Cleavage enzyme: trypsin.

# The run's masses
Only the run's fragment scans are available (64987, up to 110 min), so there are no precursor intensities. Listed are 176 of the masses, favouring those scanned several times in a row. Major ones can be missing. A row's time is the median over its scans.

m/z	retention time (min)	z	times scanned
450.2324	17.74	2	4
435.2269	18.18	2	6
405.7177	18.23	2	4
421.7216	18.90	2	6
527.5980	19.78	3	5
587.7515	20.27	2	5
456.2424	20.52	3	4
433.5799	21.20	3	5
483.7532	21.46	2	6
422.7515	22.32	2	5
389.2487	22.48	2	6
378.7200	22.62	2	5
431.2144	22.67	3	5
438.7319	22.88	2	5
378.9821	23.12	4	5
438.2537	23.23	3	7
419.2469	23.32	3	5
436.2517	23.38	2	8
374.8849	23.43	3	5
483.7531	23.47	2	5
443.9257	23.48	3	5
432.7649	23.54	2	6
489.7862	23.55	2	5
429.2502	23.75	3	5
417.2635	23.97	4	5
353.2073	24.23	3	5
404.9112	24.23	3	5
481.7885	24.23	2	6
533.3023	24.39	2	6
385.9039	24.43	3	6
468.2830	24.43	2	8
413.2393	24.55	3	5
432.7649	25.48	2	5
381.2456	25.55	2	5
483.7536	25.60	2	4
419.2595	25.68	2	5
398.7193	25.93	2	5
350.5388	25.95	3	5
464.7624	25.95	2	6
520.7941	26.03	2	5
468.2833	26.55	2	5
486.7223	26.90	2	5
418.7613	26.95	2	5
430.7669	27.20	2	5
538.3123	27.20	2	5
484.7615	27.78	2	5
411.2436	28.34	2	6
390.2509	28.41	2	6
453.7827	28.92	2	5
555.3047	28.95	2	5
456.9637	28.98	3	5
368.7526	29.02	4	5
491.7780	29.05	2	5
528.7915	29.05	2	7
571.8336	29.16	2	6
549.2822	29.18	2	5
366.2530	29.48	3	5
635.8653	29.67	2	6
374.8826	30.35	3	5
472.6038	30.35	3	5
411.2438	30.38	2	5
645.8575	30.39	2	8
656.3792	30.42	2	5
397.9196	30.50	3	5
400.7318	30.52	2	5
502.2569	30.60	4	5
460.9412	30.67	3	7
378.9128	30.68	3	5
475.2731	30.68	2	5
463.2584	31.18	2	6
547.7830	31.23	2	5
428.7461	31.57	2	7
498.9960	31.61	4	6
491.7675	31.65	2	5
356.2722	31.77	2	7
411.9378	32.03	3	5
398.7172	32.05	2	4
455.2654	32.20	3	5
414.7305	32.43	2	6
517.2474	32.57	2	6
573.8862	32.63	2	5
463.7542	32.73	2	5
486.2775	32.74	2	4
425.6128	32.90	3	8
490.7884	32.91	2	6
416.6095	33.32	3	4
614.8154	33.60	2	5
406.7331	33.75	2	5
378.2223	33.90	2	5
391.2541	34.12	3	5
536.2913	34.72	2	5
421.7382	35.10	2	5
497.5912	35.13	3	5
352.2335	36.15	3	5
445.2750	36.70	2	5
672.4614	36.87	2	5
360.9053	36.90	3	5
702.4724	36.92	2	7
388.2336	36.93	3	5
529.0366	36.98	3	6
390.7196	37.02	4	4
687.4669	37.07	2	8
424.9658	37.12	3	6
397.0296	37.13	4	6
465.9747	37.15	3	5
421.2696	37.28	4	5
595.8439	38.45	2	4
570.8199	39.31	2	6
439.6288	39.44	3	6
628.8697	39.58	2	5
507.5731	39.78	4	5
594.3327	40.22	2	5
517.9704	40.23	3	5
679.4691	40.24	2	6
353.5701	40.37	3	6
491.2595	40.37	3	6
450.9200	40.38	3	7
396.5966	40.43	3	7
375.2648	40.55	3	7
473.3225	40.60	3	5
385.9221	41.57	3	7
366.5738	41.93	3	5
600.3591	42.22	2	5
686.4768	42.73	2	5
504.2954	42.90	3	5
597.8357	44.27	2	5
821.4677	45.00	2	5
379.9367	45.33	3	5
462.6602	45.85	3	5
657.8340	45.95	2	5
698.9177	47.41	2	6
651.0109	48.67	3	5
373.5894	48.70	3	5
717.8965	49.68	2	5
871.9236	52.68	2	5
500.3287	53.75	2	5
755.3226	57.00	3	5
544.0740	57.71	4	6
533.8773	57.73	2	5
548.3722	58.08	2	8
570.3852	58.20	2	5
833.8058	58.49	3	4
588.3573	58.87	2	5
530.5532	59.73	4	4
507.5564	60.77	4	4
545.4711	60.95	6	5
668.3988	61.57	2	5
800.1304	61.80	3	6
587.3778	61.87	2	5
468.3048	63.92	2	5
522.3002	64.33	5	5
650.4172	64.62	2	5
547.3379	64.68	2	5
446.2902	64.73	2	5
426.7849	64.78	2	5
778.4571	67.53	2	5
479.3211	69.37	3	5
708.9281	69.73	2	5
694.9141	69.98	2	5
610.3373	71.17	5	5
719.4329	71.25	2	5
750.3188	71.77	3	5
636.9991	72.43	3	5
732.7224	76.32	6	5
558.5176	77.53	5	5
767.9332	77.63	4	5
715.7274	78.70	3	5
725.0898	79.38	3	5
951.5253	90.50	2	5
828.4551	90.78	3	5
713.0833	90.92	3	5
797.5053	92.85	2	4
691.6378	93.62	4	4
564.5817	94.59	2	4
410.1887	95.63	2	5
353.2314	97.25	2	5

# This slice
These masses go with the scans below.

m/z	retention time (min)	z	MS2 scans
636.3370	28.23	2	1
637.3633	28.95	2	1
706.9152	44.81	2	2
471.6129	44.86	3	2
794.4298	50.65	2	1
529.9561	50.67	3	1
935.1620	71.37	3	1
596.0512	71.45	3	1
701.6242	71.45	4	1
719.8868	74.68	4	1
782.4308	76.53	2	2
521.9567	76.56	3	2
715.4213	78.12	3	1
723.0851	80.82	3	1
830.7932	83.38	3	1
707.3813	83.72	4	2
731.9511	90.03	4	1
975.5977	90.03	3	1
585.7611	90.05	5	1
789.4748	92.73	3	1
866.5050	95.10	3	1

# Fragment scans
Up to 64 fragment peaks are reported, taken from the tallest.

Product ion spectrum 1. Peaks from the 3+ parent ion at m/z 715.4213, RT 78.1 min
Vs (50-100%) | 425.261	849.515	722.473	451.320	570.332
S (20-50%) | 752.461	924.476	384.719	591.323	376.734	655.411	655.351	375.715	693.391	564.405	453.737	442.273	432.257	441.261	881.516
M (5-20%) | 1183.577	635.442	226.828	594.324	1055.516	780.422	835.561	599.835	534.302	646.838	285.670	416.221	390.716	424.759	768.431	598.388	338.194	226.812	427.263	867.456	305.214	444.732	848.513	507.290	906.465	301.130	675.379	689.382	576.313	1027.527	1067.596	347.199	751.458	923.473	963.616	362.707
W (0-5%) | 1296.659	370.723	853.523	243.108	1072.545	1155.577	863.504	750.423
Rank 1: (tmtpro)-HQPTLWNQISALK(tmtpro)
Conf.: near certain, 99%
Peak assignments:
| m/z | ion |
|---|---|
| 243.108 | internal NQ |
| 285.670 | b2(2+) |
| 301.130 | internal WN |
| 305.214 | tag ion |
| 375.715 | b4-H2O(2+) |
| 384.719 | b4(2+) |
| 432.257 | b5-H2O(2+) |
| 441.261 | b5(2+) |
| 442.273 | b1 |
| 451.320 | y1 |
| 534.302 | b6(2+) |
| 564.405 | y2 |
| 570.332 | b2 |
| 591.323 | b7(2+) |
| 635.442 | y3 |
| 646.838 | b8-NH3(2+) |
| 655.351 | b8(2+) |
| 722.473 | y4 |
| 750.423 | b4-H2O |
| 768.431 | b4 |
| 835.561 | y5 |
| 853.523 | a5 |
| 863.504 | b5-H2O |
| 881.516 | b5 |
| 963.616 | y6 |
| 1067.596 | b6 |
Looks chimeric with: (tmtpro)-MASVSSGMQLPPGFK(tmtpro), charge 3, m/z 715.73; its peaks: b2 507.290, b3 594.324, y2 598.388, y3 655.411, b4 693.391, y4 752.461, b5 780.422, y5 849.515, b6 867.456, b7 924.476, b8 1055.516, b9 1183.577, b10 1296.659

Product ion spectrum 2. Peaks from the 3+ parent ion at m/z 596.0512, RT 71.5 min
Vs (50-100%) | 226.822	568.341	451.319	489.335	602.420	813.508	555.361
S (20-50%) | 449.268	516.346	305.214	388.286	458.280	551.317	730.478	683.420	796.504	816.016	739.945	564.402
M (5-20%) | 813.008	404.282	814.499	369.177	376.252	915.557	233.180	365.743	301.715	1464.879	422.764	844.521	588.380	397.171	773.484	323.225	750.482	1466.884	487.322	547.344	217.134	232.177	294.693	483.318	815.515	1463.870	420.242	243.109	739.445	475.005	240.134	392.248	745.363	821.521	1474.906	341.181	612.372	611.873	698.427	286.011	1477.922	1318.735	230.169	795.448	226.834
Rank 1: (tmtpro)-DK(tmtpro)IAWLK(tmtpro)
Conf.: likely, 75%
Alternative assignments: something unlisted (long shot, 25%)
Peak assignments:
| m/z | ion |
|---|---|
| 305.214 | tag ion |
| 392.248 | a1 |
| 420.242 | b1 |
| 451.319 | y1 |
| 483.318 | b3(2+) |
| 564.402 | y2 |
| 611.873 | b5(2+) |
| 612.372 | b5(2+)+i |
| 750.482 | y3 |
| 821.521 | y4 |

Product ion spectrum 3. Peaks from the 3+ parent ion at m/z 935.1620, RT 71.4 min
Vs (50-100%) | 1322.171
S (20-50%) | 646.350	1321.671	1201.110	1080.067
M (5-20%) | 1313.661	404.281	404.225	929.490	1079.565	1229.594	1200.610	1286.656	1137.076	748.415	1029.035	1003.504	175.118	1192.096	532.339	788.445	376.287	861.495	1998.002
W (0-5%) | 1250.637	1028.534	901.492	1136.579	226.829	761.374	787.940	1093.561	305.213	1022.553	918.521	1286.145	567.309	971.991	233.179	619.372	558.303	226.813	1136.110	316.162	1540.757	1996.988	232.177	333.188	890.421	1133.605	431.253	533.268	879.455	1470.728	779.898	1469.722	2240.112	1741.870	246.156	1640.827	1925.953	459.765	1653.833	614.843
Rank 1: (tmtpro)-VQSELGQSLATRPELEDIEASAR
Conf.: near certain, 99%
Peak assignments:
| m/z | ion |
|---|---|
| 175.118 | y1 |
| 246.156 | y2 |
| 305.213 | tag ion |
| 316.162 | y3-NH3 |
| 333.188 | y3 |
| 376.287 | a1 |
| 404.225 | y4 |
| 404.281 | b1 |
| 532.339 | b2 |
| 533.268 | y5 |
| 619.372 | b3 |
| 646.350 | y6 |
| 748.415 | b4 |
| 761.374 | y7 |
| 787.940 | b12(2+) |
| 788.445 | b12(2+)+i |
| 861.495 | b5 |
| 879.455 | y16(2+) |
| 890.421 | y8 |
| 901.492 | b6-NH3 |
| 918.521 | b6 |
| 929.490 | precursor-NH3(3+) |
| 971.991 | y18(2+) |
| 1003.504 | y9 |
| 1028.534 | y19(2+) |
| 1029.035 | y19(2+)+i |
| 1079.565 | b17(2+) |
| 1080.067 | b17(2+)+i |
| 1133.605 | b8 |
| 1136.110 | b18(2+) |
| 1136.579 | y21(2+) |
| 1137.076 | y21(2+)+i |
| 1229.594 | y11 |
| 1469.722 | y13-NH3 |
| 1470.728 | y13-NH3+i |
| 1540.757 | y14-NH3 |
| 1653.833 | y15-NH3 |
| 1925.953 | y18-NH3 |

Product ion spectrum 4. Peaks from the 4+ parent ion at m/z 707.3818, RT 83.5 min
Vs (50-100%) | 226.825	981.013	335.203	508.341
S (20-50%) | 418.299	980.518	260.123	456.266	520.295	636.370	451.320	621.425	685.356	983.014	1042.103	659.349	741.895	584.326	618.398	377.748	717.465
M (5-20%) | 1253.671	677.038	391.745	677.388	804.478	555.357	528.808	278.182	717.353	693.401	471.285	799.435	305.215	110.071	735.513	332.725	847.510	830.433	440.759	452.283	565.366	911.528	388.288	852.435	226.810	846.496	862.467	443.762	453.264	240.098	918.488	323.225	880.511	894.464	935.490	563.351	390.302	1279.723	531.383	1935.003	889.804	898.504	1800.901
Rank 1: (tmtpro)-LHNIEQQLLSM(ox)FGDTDGK(tmtpro)R
Conf.: near certain, 99%
Peak assignments:
| m/z | ion |
|---|---|
| 110.071 | imm(H) |
| 278.182 | b2(2+) |
| 305.215 | tag ion |
| 332.725 | y3(2+) |
| 335.203 | b3(2+) |
| 390.302 | a1 |
| 391.745 | b4(2+) |
| 418.299 | b1 |
| 440.759 | y5(2+) |
| 456.266 | b5(2+) |
| 520.295 | b6(2+) |
| 555.357 | b2 |
| 584.326 | b7(2+) |
| 685.356 | y10-CH4SO(2+) |
| 717.353 | y10(2+) |
| 830.433 | y12(2+) |
| 862.467 | y13-CH4SO(2+) |
| 880.511 | y5 |
| 894.464 | y13(2+) |
| 911.528 | b5 |

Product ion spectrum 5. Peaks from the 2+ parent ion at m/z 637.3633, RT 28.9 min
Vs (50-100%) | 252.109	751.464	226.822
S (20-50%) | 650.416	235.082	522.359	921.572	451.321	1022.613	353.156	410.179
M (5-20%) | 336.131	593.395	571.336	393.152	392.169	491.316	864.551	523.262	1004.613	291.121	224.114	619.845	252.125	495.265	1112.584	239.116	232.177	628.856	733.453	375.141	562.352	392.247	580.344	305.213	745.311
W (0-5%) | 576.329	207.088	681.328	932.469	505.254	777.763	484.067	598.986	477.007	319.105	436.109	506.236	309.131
Rank 1: NHTGITGAAK(tmtpro)
Conf.: near certain, 99%
Peak assignments:
| m/z | ion |
|---|---|
| 224.114 | a2 |
| 235.082 | b2-NH3 |
| 239.116 | internal HT |
| 252.109 | b2 |
| 305.213 | tag ion |
| 336.131 | b3-NH3 |
| 353.156 | b3 |
| 392.169 | b4-H2O |
| 393.152 | b4-NH3 |
| 410.179 | b4 |
| 451.321 | y1 |
| 495.265 | a5 |
| 505.254 | b5-H2O |
| 506.236 | b5-NH3 |
| 522.359 | y2 |
| 523.262 | b5 |
| 571.336 | y9-H2O(2+) |
| 580.344 | y9(2+) |
| 593.395 | y3 |
| 628.856 | precursor-NH3(2+) |
| 650.416 | y4 |
| 681.328 | b7 |
| 733.453 | y5-H2O |
| 751.464 | y5 |
| 864.551 | y6 |
| 921.572 | y7 |
| 1004.613 | y8-H2O |
| 1022.613 | y8 |

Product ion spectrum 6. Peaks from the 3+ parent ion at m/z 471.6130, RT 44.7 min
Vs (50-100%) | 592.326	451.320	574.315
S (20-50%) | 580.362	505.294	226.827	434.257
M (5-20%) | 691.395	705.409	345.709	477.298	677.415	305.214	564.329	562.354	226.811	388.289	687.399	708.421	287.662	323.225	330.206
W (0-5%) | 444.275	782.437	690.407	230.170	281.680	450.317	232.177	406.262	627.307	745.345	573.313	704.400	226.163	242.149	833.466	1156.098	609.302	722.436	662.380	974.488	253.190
Rank 1: (tmtpro)-EASLQEK(tmtpro)
Conf.: near certain, 98%
Peak assignments:
| m/z | ion |
|---|---|
| 226.163 | y1(2+) |
| 242.149 | internal LQ |
| 281.680 | y2-H2O(2+) |
| 305.214 | tag ion |
| 345.709 | y3-H2O(2+) |
| 406.262 | a1 |
| 434.257 | b1 |
| 451.320 | y1 |
| 477.298 | a2 |
| 505.294 | b2 |
| 562.354 | y2-H2O |
| 564.329 | a3 |
| 574.315 | b3-H2O |
| 580.362 | y2 |
| 592.326 | b3 |
| 677.415 | a4 |
| 687.399 | b4-H2O |
| 690.407 | y3-H2O |
| 691.395 | y3-NH3 |
| 705.409 | b4 |
| 708.421 | y3 |
| 833.466 | b5 |

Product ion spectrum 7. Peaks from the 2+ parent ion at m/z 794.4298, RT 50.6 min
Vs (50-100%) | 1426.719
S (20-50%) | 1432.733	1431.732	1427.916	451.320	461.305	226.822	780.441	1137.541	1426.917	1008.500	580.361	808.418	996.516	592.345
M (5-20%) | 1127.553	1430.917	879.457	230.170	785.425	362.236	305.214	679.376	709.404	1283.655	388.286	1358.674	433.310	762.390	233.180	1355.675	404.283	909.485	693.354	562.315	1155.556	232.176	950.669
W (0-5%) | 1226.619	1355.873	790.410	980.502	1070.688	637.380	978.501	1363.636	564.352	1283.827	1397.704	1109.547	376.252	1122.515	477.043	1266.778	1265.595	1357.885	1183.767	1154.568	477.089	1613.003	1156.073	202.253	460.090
Rank 1: (tmtpro)-GVMSEAEEK(tmtpro)
Conf.: near certain, 99%
Peak assignments:
| m/z | ion |
|---|---|
| 305.214 | tag ion |
| 362.236 | b1 |
| 433.310 | a2 |
| 451.320 | y1 |
| 461.305 | b2 |
| 564.352 | a3 |
| 580.361 | y2 |
| 592.345 | b3 |
| 679.376 | b4 |
| 709.404 | y3 |
| 780.441 | y4 |
| 785.425 | precursor-H2O(2+) |
| 790.410 | b5-H2O |
| 808.418 | b5 |
| 879.457 | b6 |
| 909.485 | y5 |
| 978.501 | y6-H2O |
| 980.502 | a7 |
| 996.516 | y6 |
| 1008.500 | b7 |
| 1109.547 | y7-H2O |
| 1127.553 | y7 |
| 1137.541 | b8 |
| 1226.619 | y8 |

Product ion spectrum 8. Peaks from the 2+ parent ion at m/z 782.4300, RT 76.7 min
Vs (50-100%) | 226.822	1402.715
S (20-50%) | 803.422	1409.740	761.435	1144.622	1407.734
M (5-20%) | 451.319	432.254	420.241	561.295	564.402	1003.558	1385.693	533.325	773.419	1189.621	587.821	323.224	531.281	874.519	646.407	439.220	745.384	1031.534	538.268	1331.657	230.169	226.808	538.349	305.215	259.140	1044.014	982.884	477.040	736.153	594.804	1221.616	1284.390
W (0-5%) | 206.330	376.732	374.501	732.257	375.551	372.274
Rank 1: (tmtpro)-DLLDLEEGVTR
Conf.: near certain, 99%
Peak assignments:
| m/z | ion |
|---|---|
| 259.140 | y2-NH3 |
| 305.215 | tag ion |
| 420.241 | b1 |
| 432.254 | y4 |
| 533.325 | b2 |
| 561.295 | y5 |
| 646.407 | b3 |
| 761.435 | b4 |
| 773.419 | precursor-H2O(2+) |
| 803.422 | y7 |
| 874.519 | b5 |
| 1003.558 | b6 |
| 1031.534 | y9 |
| 1144.622 | y10 |
| 1189.621 | b8 |

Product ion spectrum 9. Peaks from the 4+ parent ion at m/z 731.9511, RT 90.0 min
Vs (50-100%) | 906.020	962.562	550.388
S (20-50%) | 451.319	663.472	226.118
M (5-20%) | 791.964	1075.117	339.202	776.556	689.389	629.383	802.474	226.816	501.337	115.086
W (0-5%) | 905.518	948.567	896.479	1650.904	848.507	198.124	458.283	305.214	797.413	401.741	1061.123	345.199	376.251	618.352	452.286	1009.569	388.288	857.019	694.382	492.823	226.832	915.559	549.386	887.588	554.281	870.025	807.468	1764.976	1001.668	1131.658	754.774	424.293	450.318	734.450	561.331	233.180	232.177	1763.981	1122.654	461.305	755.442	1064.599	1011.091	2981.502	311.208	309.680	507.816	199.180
Rank 1: (tmtpro)-AGGAGALLVSRPLDIDLPQLIVK(tmtpro)
Conf.: near certain, 99%
Peak assignments:
| m/z | ion |
|---|---|
| 198.124 | internal PQ-CO |
| 226.118 | internal PQ |
| 305.214 | tag ion |
| 339.202 | internal LPQ |
| 376.251 | b1 |
| 451.319 | y1 |
| 452.286 | internal LPQL |
| 492.823 | y6-NH3(2+) |
| 501.337 | y6(2+) |
| 550.388 | y2 |
| 554.281 | internal PLDID |
| 561.331 | b4 |
| 618.352 | b5 |
| 629.383 | b11(2+) |
| 663.472 | y3 |
| 689.389 | b6 |
| 734.450 | b13(2+) |
| 776.556 | y4 |
| 791.964 | b14(2+) |
| 802.474 | b7 |
| 848.507 | b15(2+) |
| 887.588 | y5-NH3 |
| 906.020 | b16(2+) |
| 915.559 | b8 |
| 962.562 | b17(2+) |
| 1001.668 | y6 |
| 1011.091 | b18(2+) |
| 1075.117 | b19(2+) |
| 1122.654 | b20-H2O(2+) |
| 1131.658 | b20(2+) |

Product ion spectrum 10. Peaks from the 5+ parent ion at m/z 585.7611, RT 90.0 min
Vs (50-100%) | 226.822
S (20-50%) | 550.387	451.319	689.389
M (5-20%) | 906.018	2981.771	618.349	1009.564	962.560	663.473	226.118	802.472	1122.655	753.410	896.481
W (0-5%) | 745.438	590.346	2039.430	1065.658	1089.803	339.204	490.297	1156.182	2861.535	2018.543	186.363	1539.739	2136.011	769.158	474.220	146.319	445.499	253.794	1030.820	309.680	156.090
Same neutral mass as scan 9, at another charge and at about the same time. The peaks in common include scan 9's b5, b6, b7, b16(2+), b17(2+), y1, y2 and y3.
Rank 1: (tmtpro)-AGGAGALLVSRPLDIDLPQLIVK(tmtpro)
Conf.: very likely, 90%
Peak assignments:
| m/z | ion |
|---|---|
| 226.118 | internal PQ |
| 339.204 | internal LPQ |
| 451.319 | y1 |
| 490.297 | b3 |
| 550.387 | y2 |
| 618.349 | b5 |
| 663.473 | y3 |
| 689.389 | b6 |
| 802.472 | b7 |
| 906.018 | b16(2+) |
| 962.560 | b17(2+) |
| 1122.655 | b20-H2O(2+) |

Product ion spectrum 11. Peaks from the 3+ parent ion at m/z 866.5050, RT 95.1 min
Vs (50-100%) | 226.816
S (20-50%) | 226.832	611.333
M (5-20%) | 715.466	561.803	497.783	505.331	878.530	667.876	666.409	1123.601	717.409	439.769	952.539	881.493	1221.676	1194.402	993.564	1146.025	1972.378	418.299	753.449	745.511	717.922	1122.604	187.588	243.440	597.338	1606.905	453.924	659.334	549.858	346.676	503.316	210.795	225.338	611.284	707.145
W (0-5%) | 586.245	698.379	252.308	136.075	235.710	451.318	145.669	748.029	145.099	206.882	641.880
Rank 1: (tmtpro)-ISPLYDEVIVLVAQSSQK(tmtpro)
Conf.: near certain, 99%
Peak assignments:
| m/z | ion |
|---|---|
| 136.075 | imm(Y) |
| 418.299 | b1 |
| 451.318 | y1 |
| 505.331 | b2 |
| 666.409 | y3 |
| 715.466 | b4 |
| 753.449 | y4 |
| 878.530 | b5 |
| 881.493 | y5 |
| 952.539 | y6 |
| 993.564 | b6 |
| 1122.604 | b7 |
| 1221.676 | b8 |

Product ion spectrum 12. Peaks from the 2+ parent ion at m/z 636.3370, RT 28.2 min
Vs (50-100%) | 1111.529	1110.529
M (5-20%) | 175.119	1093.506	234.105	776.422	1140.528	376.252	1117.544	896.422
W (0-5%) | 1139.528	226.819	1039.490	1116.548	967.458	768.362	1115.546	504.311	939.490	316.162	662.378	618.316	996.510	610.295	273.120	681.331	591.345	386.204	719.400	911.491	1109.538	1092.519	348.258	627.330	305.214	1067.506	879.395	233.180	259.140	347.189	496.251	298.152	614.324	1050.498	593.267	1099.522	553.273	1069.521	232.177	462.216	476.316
Rank 1: (tmtpro)-AQSAGGYGTR
Conf.: near certain, 99%
Peak assignments:
| m/z | ion |
|---|---|
| 175.119 | y1 |
| 259.140 | y2-NH3 |
| 273.120 | internal SAGG |
| 305.214 | tag ion |
| 316.162 | y3-NH3 |
| 348.258 | a1 |
| 376.252 | b1 |
| 476.316 | a2 |
| 496.251 | y4 |
| 504.311 | b2 |
| 553.273 | y5 |
| 591.345 | b3 |
| 593.267 | y6-NH3 |
| 610.295 | y6 |
| 627.330 | precursor-H2O(2+) |
| 662.378 | b4 |
| 681.331 | y7 |
| 719.400 | b5 |
| 768.362 | y8 |
| 776.422 | b6 |
| 879.395 | y9-NH3 |
| 896.422 | y9 |
| 911.491 | a7 |
| 939.490 | b7 |
| 996.510 | b8 |

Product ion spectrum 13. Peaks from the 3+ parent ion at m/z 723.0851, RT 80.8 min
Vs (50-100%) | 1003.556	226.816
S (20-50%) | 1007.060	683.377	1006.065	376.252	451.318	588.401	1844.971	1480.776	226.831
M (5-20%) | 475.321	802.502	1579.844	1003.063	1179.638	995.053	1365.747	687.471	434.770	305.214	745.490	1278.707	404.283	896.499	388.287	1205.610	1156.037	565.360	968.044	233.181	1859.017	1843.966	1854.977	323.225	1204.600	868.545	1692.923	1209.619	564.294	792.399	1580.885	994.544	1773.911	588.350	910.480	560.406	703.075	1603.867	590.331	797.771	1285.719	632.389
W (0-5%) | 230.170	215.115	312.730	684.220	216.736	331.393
Rank 1: (tmtpro)-AVLVDSVVDD(-h2o)K(tmtpro)FNR
Conf.: toss-up, 45%
Alternative assignments: (tmtpro)-AVLVDSVVD(-h2o)DK(tmtpro)FNR (toss-up, 45%)
Peak assignments under the best match:
| m/z | ion |
|---|---|
| 305.214 | tag ion |
| 376.252 | b1 |
| 434.770 | y4(2+) |
| 475.321 | b2 |
| 560.406 | a3 |
| 588.401 | b3 |
| 590.331 | y7(2+) |
| 683.377 | y9(2+) |
| 687.471 | b4 |
| 802.502 | b5 |
| 896.499 | y13(2+) |
| 1179.638 | y7 |
| 1278.707 | y8 |
| 1365.747 | y9 |
| 1480.776 | y10 |
| 1579.844 | y11 |
| 1692.923 | y12 |

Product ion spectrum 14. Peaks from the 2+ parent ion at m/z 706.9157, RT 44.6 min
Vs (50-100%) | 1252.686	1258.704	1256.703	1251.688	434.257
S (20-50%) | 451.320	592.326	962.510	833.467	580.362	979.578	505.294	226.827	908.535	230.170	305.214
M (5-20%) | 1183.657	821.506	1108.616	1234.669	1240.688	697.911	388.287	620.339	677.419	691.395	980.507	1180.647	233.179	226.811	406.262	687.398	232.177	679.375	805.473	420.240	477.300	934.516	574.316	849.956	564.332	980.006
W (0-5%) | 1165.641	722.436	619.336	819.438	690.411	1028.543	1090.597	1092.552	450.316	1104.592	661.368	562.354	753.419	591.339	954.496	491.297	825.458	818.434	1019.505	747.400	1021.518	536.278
Same neutral mass as scan 6, in a different charge state and at about the same time. Shared peaks include that scan's b1, b2, b3, b5, y1 and y2.
Rank 1: (tmtpro)-EASLQEK(tmtpro)
Conf.: near certain, 98%
Peak assignments:
| m/z | ion |
|---|---|
| 305.214 | tag ion |
| 406.262 | a1 |
| 434.257 | b1 |
| 451.320 | y1 |
| 477.300 | a2 |
| 505.294 | b2 |
| 562.354 | y2-H2O |
| 564.332 | a3 |
| 574.316 | b3-H2O |
| 580.362 | y2 |
| 592.326 | b3 |
| 687.398 | b4-H2O |
| 690.411 | y3-H2O |
| 691.395 | y3-NH3 |
| 697.911 | precursor-H2O(2+) |
| 805.473 | a5 |
| 821.506 | y4 |
| 833.467 | b5 |
| 908.535 | y5 |
| 934.516 | a6 |
| 962.510 | b6 |
| 979.578 | y6 |

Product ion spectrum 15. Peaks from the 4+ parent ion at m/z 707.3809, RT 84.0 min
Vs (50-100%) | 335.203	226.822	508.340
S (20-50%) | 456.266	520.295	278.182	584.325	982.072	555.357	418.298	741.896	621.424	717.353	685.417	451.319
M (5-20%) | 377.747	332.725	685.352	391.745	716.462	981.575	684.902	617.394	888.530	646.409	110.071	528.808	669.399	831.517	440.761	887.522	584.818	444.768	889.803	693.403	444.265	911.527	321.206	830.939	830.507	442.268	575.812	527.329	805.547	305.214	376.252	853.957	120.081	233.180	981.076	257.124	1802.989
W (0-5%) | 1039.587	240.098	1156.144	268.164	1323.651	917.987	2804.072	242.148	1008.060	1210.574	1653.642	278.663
The same precursor as scan 4. The peaks in common include that scan's b4(2+), b5, b5(2+), b6(2+), b7(2+), y3(2+), y5(2+) and y10(2+).
Rank 1: (tmtpro)-LHNIEQQLLSM(ox)FGDTDGK(tmtpro)R
Conf.: near certain, 99%
Peak assignments:
| m/z | ion |
|---|---|
| 110.071 | imm(H) |
| 120.081 | imm(F) |
| 242.148 | internal QL |
| 257.124 | internal QQ |
| 278.182 | b2(2+) |
| 305.214 | tag ion |
| 332.725 | y3(2+) |
| 335.203 | b3(2+) |
| 391.745 | b4(2+) |
| 418.298 | b1 |
| 440.761 | y5(2+) |
| 442.268 | internal QLLS |
| 456.266 | b5(2+) |
| 520.295 | b6(2+) |
| 555.357 | b2 |
| 575.812 | b7-NH3(2+) |
| 584.325 | b7(2+) |
| 669.399 | b3 |
| 685.352 | y10-CH4SO(2+) |
| 717.353 | y10(2+) |
| 911.527 | b5 |
| 1039.587 | b6 |

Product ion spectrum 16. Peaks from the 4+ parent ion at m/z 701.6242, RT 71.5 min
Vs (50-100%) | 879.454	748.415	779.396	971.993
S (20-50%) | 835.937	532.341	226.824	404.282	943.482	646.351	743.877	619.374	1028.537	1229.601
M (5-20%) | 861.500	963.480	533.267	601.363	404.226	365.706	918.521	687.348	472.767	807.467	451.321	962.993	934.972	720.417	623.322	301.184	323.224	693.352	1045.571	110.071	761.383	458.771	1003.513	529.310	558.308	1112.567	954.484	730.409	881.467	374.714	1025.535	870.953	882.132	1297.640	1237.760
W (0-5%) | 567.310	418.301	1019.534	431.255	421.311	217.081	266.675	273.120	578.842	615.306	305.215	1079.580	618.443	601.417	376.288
Same neutral mass as scan 3, in a different charge state and at about the same time. The peaks in common include scan 3's y5, y6, y7, y9, y11, y16(2+), y18(2+) and y19(2+).
Rank 1: (tmtpro)-VQSELGQSLATRPELEDIEASAR
Conf.: near certain, 99%
Peak assignments:
| m/z | ion |
|---|---|
| 217.081 | internal SE |
| 273.120 | internal GQS |
| 305.215 | tag ion |
| 376.288 | a1 |
| 404.226 | y4 |
| 404.282 | b1 |
| 532.341 | b2 |
| 533.267 | y5 |
| 601.363 | b3-H2O |
| 615.306 | y11(2+) |
| 619.374 | b3 |
| 646.351 | y6 |
| 693.352 | y12(2+) |
| 720.417 | a4 |
| 730.409 | b4-H2O |
| 743.877 | y13(2+) |
| 748.415 | b4 |
| 761.383 | y7 |
| 779.396 | y14(2+) |
| 835.937 | y15(2+) |
| 861.500 | b5 |
| 879.454 | y16(2+) |
| 918.521 | b6 |
| 934.972 | y17-NH3(2+) |
| 943.482 | y17(2+) |
| 962.993 | y18-H2O(2+) |
| 963.480 | y18-NH3(2+) |
| 971.993 | y18(2+) |
| 1003.513 | y9 |
| 1019.534 | y19-H2O(2+) |
| 1028.537 | y19(2+) |
| 1229.601 | y11 |

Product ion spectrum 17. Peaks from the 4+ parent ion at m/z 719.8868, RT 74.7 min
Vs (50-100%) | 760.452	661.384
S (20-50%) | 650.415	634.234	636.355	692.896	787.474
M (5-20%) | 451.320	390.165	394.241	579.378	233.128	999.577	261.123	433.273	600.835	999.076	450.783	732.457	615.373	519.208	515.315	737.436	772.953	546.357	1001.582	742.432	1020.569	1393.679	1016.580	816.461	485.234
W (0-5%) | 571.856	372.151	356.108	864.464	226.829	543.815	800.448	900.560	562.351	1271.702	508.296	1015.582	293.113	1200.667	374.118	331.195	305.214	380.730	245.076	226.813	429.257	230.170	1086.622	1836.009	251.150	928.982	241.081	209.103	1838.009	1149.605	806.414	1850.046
Rank 1: (tmtpro)-QLDVPYEEDVIANADIHAQK(tmtpro)
Conf.: near certain, 99%
Peak assignments:
| m/z | ion |
|---|---|
| 209.103 | internal HA |
| 233.128 | internal PY-CO |
| 245.076 | internal ED |
| 251.150 | internal IH |
| 261.123 | internal PY |
| 293.113 | internal YE |
| 305.214 | tag ion |
| 356.108 | internal EED-H2O |
| 372.151 | internal ANAD |
| 374.118 | internal EED |
| 390.165 | internal PYE |
| 394.241 | y4(2+) |
| 433.273 | b1 |
| 450.783 | y5(2+) |
| 451.320 | y1 |
| 508.296 | y6(2+) |
| 519.208 | internal PYEE |
| 543.815 | y7(2+) |
| 546.357 | b2 |
| 562.351 | y2-NH3 |
| 579.378 | y2 |
| 600.835 | y8(2+) |
| 634.234 | internal PYEED |
| 636.355 | y9(2+) |
| 650.415 | y3 |
| 661.384 | b3 |
| 692.896 | y10(2+) |
| 732.457 | a4 |
| 742.432 | y11(2+) |
| 760.452 | b4 |
| 787.474 | y4 |
| 864.464 | y13(2+) |
| 900.560 | y5 |
| 928.982 | y14(2+) |
| 1015.582 | y6 |
| 1020.569 | b6 |
| 1086.622 | y7 |
| 1149.605 | b7 |
| 1200.667 | y8 |
| 1271.702 | y9 |
| 1393.679 | b9 |

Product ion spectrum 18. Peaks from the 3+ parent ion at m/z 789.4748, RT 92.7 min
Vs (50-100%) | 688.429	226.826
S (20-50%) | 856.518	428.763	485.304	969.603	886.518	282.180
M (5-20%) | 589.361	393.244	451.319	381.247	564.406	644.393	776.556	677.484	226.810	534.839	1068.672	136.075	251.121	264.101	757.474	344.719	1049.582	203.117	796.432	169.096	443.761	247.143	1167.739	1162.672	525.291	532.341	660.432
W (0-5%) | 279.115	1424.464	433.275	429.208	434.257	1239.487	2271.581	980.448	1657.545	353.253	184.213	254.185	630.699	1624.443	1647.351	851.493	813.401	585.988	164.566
Rank 1: (tmtpro)-EPIIEYLNSNIVLLK(tmtpro)
Conf.: near certain, 99%
Peak assignments:
| m/z | ion |
|---|---|
| 136.075 | imm(Y) |
| 434.257 | b1 |
| 451.319 | y1 |
| 564.406 | y2 |
| 644.393 | b3 |
| 677.484 | y3 |
| 757.474 | b4 |
| 776.556 | y4 |
| 886.518 | b5 |
| 1049.582 | b6 |
| 1162.672 | b7 |

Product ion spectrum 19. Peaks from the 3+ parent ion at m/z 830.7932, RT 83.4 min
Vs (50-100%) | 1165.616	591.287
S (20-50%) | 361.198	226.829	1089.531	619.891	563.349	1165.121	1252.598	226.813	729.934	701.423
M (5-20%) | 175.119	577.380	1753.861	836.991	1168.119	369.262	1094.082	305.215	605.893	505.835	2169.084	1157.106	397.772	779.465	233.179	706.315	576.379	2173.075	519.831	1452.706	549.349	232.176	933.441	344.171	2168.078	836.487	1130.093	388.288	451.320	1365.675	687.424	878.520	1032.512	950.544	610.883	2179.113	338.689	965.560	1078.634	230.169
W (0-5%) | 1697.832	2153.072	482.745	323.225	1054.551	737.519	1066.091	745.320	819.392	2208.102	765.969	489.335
Rank 1: (tmtpro)-K(tmtpro)GPFSLYGVNIDTEWR
Conf.: near certain, 99%
Peak assignments:
| m/z | ion |
|---|---|
| 175.119 | y1 |
| 305.215 | tag ion |
| 344.171 | y2-NH3 |
| 361.198 | y2 |
| 369.262 | b1(2+) |
| 397.772 | b2(2+) |
| 519.831 | b4(2+) |
| 563.349 | b5(2+) |
| 591.287 | y4 |
| 610.883 | b6-H2O(2+) |
| 619.891 | b6(2+) |
| 701.423 | b7(2+) |
| 706.315 | y5 |
| 729.934 | b8(2+) |
| 737.519 | b1 |
| 779.465 | b9(2+) |
| 819.392 | y6 |
| 836.487 | b10(2+) |
| 933.441 | y7 |
| 950.544 | b12(2+) |
| 1032.512 | y8 |
| 1089.531 | y9 |
| 1252.598 | y10 |
| 1365.675 | y11 |
| 1452.706 | y12 |
| 1753.861 | y15 |

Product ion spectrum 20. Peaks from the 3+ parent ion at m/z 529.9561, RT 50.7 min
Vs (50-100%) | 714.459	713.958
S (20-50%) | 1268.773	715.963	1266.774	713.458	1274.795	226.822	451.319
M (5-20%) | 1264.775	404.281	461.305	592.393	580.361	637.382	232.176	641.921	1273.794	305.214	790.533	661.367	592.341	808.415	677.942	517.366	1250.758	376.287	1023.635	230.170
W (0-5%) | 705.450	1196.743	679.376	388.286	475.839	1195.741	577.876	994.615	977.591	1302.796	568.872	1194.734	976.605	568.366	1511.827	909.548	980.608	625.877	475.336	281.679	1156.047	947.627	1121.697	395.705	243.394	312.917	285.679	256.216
The same neutral mass as scan 7, at another charge and at about the same time. The peaks in common include that scan's b2, b3, b4, b5, y1 and y2.
Rank 1: (tmtpro)-GVMSEAEEK(tmtpro)
Conf.: very likely, 85%
Alternative assignments: (tmtpro)-VGMSEAEEK(tmtpro) (long shot, 5%)
Peak assignments under the best match:
| m/z | ion |
|---|---|
| 281.679 | y2-H2O(2+) |
| 305.214 | tag ion |
| 451.319 | y1 |
| 461.305 | b2 |
| 580.361 | y2 |
| 592.341 | b3 |
| 661.367 | b4-H2O |
| 679.376 | b4 |
| 808.415 | b5 |

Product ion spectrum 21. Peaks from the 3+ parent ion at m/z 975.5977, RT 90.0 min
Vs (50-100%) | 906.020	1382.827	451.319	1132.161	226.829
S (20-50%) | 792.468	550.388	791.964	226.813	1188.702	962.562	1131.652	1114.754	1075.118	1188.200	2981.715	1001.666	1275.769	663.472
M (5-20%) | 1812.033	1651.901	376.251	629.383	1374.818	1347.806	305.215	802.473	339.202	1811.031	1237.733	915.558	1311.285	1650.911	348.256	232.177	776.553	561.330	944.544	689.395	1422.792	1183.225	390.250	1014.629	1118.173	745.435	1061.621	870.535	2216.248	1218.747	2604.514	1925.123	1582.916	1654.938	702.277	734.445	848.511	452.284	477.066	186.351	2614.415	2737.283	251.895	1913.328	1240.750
Same neutral mass as scan 10, in a different charge state and at about the same time. The peaks in common include that scan's b6, b7, b16(2+), b17(2+), y1, y2 and y3.
Rank 1: (tmtpro)-AGGAGALLVSRPLDIDLPQLIVK(tmtpro)
Conf.: near certain, 99%
Peak assignments:
| m/z | ion |
|---|---|
| 305.215 | tag ion |
| 339.202 | internal LPQ |
| 348.256 | a1 |
| 376.251 | b1 |
| 451.319 | y1 |
| 452.284 | internal LPQL |
| 550.388 | y2 |
| 561.330 | b4 |
| 629.383 | b11(2+) |
| 663.472 | y3 |
| 689.395 | b6 |
| 734.445 | b13(2+) |
| 776.553 | y4 |
| 791.964 | b14(2+) |
| 792.468 | b14(2+)+i |
| 802.473 | b7 |
| 848.511 | b15(2+) |
| 906.020 | b16(2+) |
| 915.558 | b8 |
| 962.562 | b17(2+) |
| 1001.666 | y6 |
| 1014.629 | b9 |
| 1075.118 | b19(2+) |
| 1114.754 | y7 |
| 1131.652 | b20(2+) |
| 1132.161 | b20(2+)+i |
| 1188.200 | b21(2+) |
| 1188.702 | b21(2+)+i |
| 1237.733 | b22(2+) |
| 1582.916 | b14 |
| 1811.031 | b16 |
| 1812.033 | b16+i |

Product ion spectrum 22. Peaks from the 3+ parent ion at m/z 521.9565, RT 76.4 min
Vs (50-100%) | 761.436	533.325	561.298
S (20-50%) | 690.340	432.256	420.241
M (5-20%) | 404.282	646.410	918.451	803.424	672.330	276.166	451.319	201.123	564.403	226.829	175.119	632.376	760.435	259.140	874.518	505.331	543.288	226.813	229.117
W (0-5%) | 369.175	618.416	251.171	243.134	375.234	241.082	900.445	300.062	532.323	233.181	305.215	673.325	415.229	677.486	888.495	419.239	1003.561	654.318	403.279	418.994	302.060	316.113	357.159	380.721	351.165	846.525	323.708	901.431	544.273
The same neutral mass as scan 8, in a different charge state and at about the same time. Shared peaks include that scan's b2, b3, b4, b5, b6, y4, y5 and y7.
Rank 1: (tmtpro)-DLLDLEEGVTR
Conf.: near certain, 99%
Peak assignments:
| m/z | ion |
|---|---|
| 175.119 | y1 |
| 201.123 | internal VT |
| 229.117 | internal LD |
| 243.134 | internal LE |
| 259.140 | y2-NH3 |
| 276.166 | y2 |
| 305.215 | tag ion |
| 316.113 | internal EEG |
| 375.234 | y3 |
| 415.229 | y4-NH3 |
| 420.241 | b1 |
| 432.256 | y4 |
| 505.331 | a2 |
| 533.325 | b2 |
| 543.288 | y5-H2O |
| 544.273 | y5-NH3 |
| 561.298 | y5 |
| 618.416 | a3 |
| 646.410 | b3 |
| 672.330 | y6-H2O |
| 690.340 | y6 |
| 761.436 | b4 |
| 803.424 | y7 |
| 846.525 | a5 |
| 874.518 | b5 |
| 900.445 | y8-H2O |
| 901.431 | y8-NH3 |
| 918.451 | y8 |
| 1003.561 | b6 |

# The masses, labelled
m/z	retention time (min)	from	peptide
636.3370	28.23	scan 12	(tmtpro)-AQSAGGYGTR
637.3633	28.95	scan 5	NHTGITGAAK(tmtpro)
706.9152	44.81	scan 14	(tmtpro)-EASLQEK(tmtpro)
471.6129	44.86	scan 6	(tmtpro)-EASLQEK(tmtpro)
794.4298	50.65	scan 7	(tmtpro)-GVMSEAEEK(tmtpro)
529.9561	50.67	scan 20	(tmtpro)-GVMSEAEEK(tmtpro)
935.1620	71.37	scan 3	(tmtpro)-VQSELGQSLATRPELEDIEASAR
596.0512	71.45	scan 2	(tmtpro)-DK(tmtpro)IAWLK(tmtpro) (uncertain)
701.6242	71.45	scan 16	(tmtpro)-VQSELGQSLATRPELEDIEASAR
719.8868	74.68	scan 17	(tmtpro)-QLDVPYEEDVIANADIHAQK(tmtpro)
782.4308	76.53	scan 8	(tmtpro)-DLLDLEEGVTR
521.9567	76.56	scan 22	(tmtpro)-DLLDLEEGVTR
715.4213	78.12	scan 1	(tmtpro)-HQPTLWNQISALK(tmtpro)
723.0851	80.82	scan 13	(tmtpro)-AVLVDSVVDD(-h2o)K(tmtpro)FNR (site uncertain)
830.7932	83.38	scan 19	(tmtpro)-K(tmtpro)GPFSLYGVNIDTEWR
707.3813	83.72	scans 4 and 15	(tmtpro)-LHNIEQQLLSM(ox)FGDTDGK(tmtpro)R
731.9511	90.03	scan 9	(tmtpro)-AGGAGALLVSRPLDIDLPQLIVK(tmtpro)
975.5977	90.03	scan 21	(tmtpro)-AGGAGALLVSRPLDIDLPQLIVK(tmtpro)
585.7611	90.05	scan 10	(tmtpro)-AGGAGALLVSRPLDIDLPQLIVK(tmtpro)
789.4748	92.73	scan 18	(tmtpro)-EPIIEYLNSNIVLLK(tmtpro)
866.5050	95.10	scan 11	(tmtpro)-ISPLYDEVIVLVAQSSQK(tmtpro)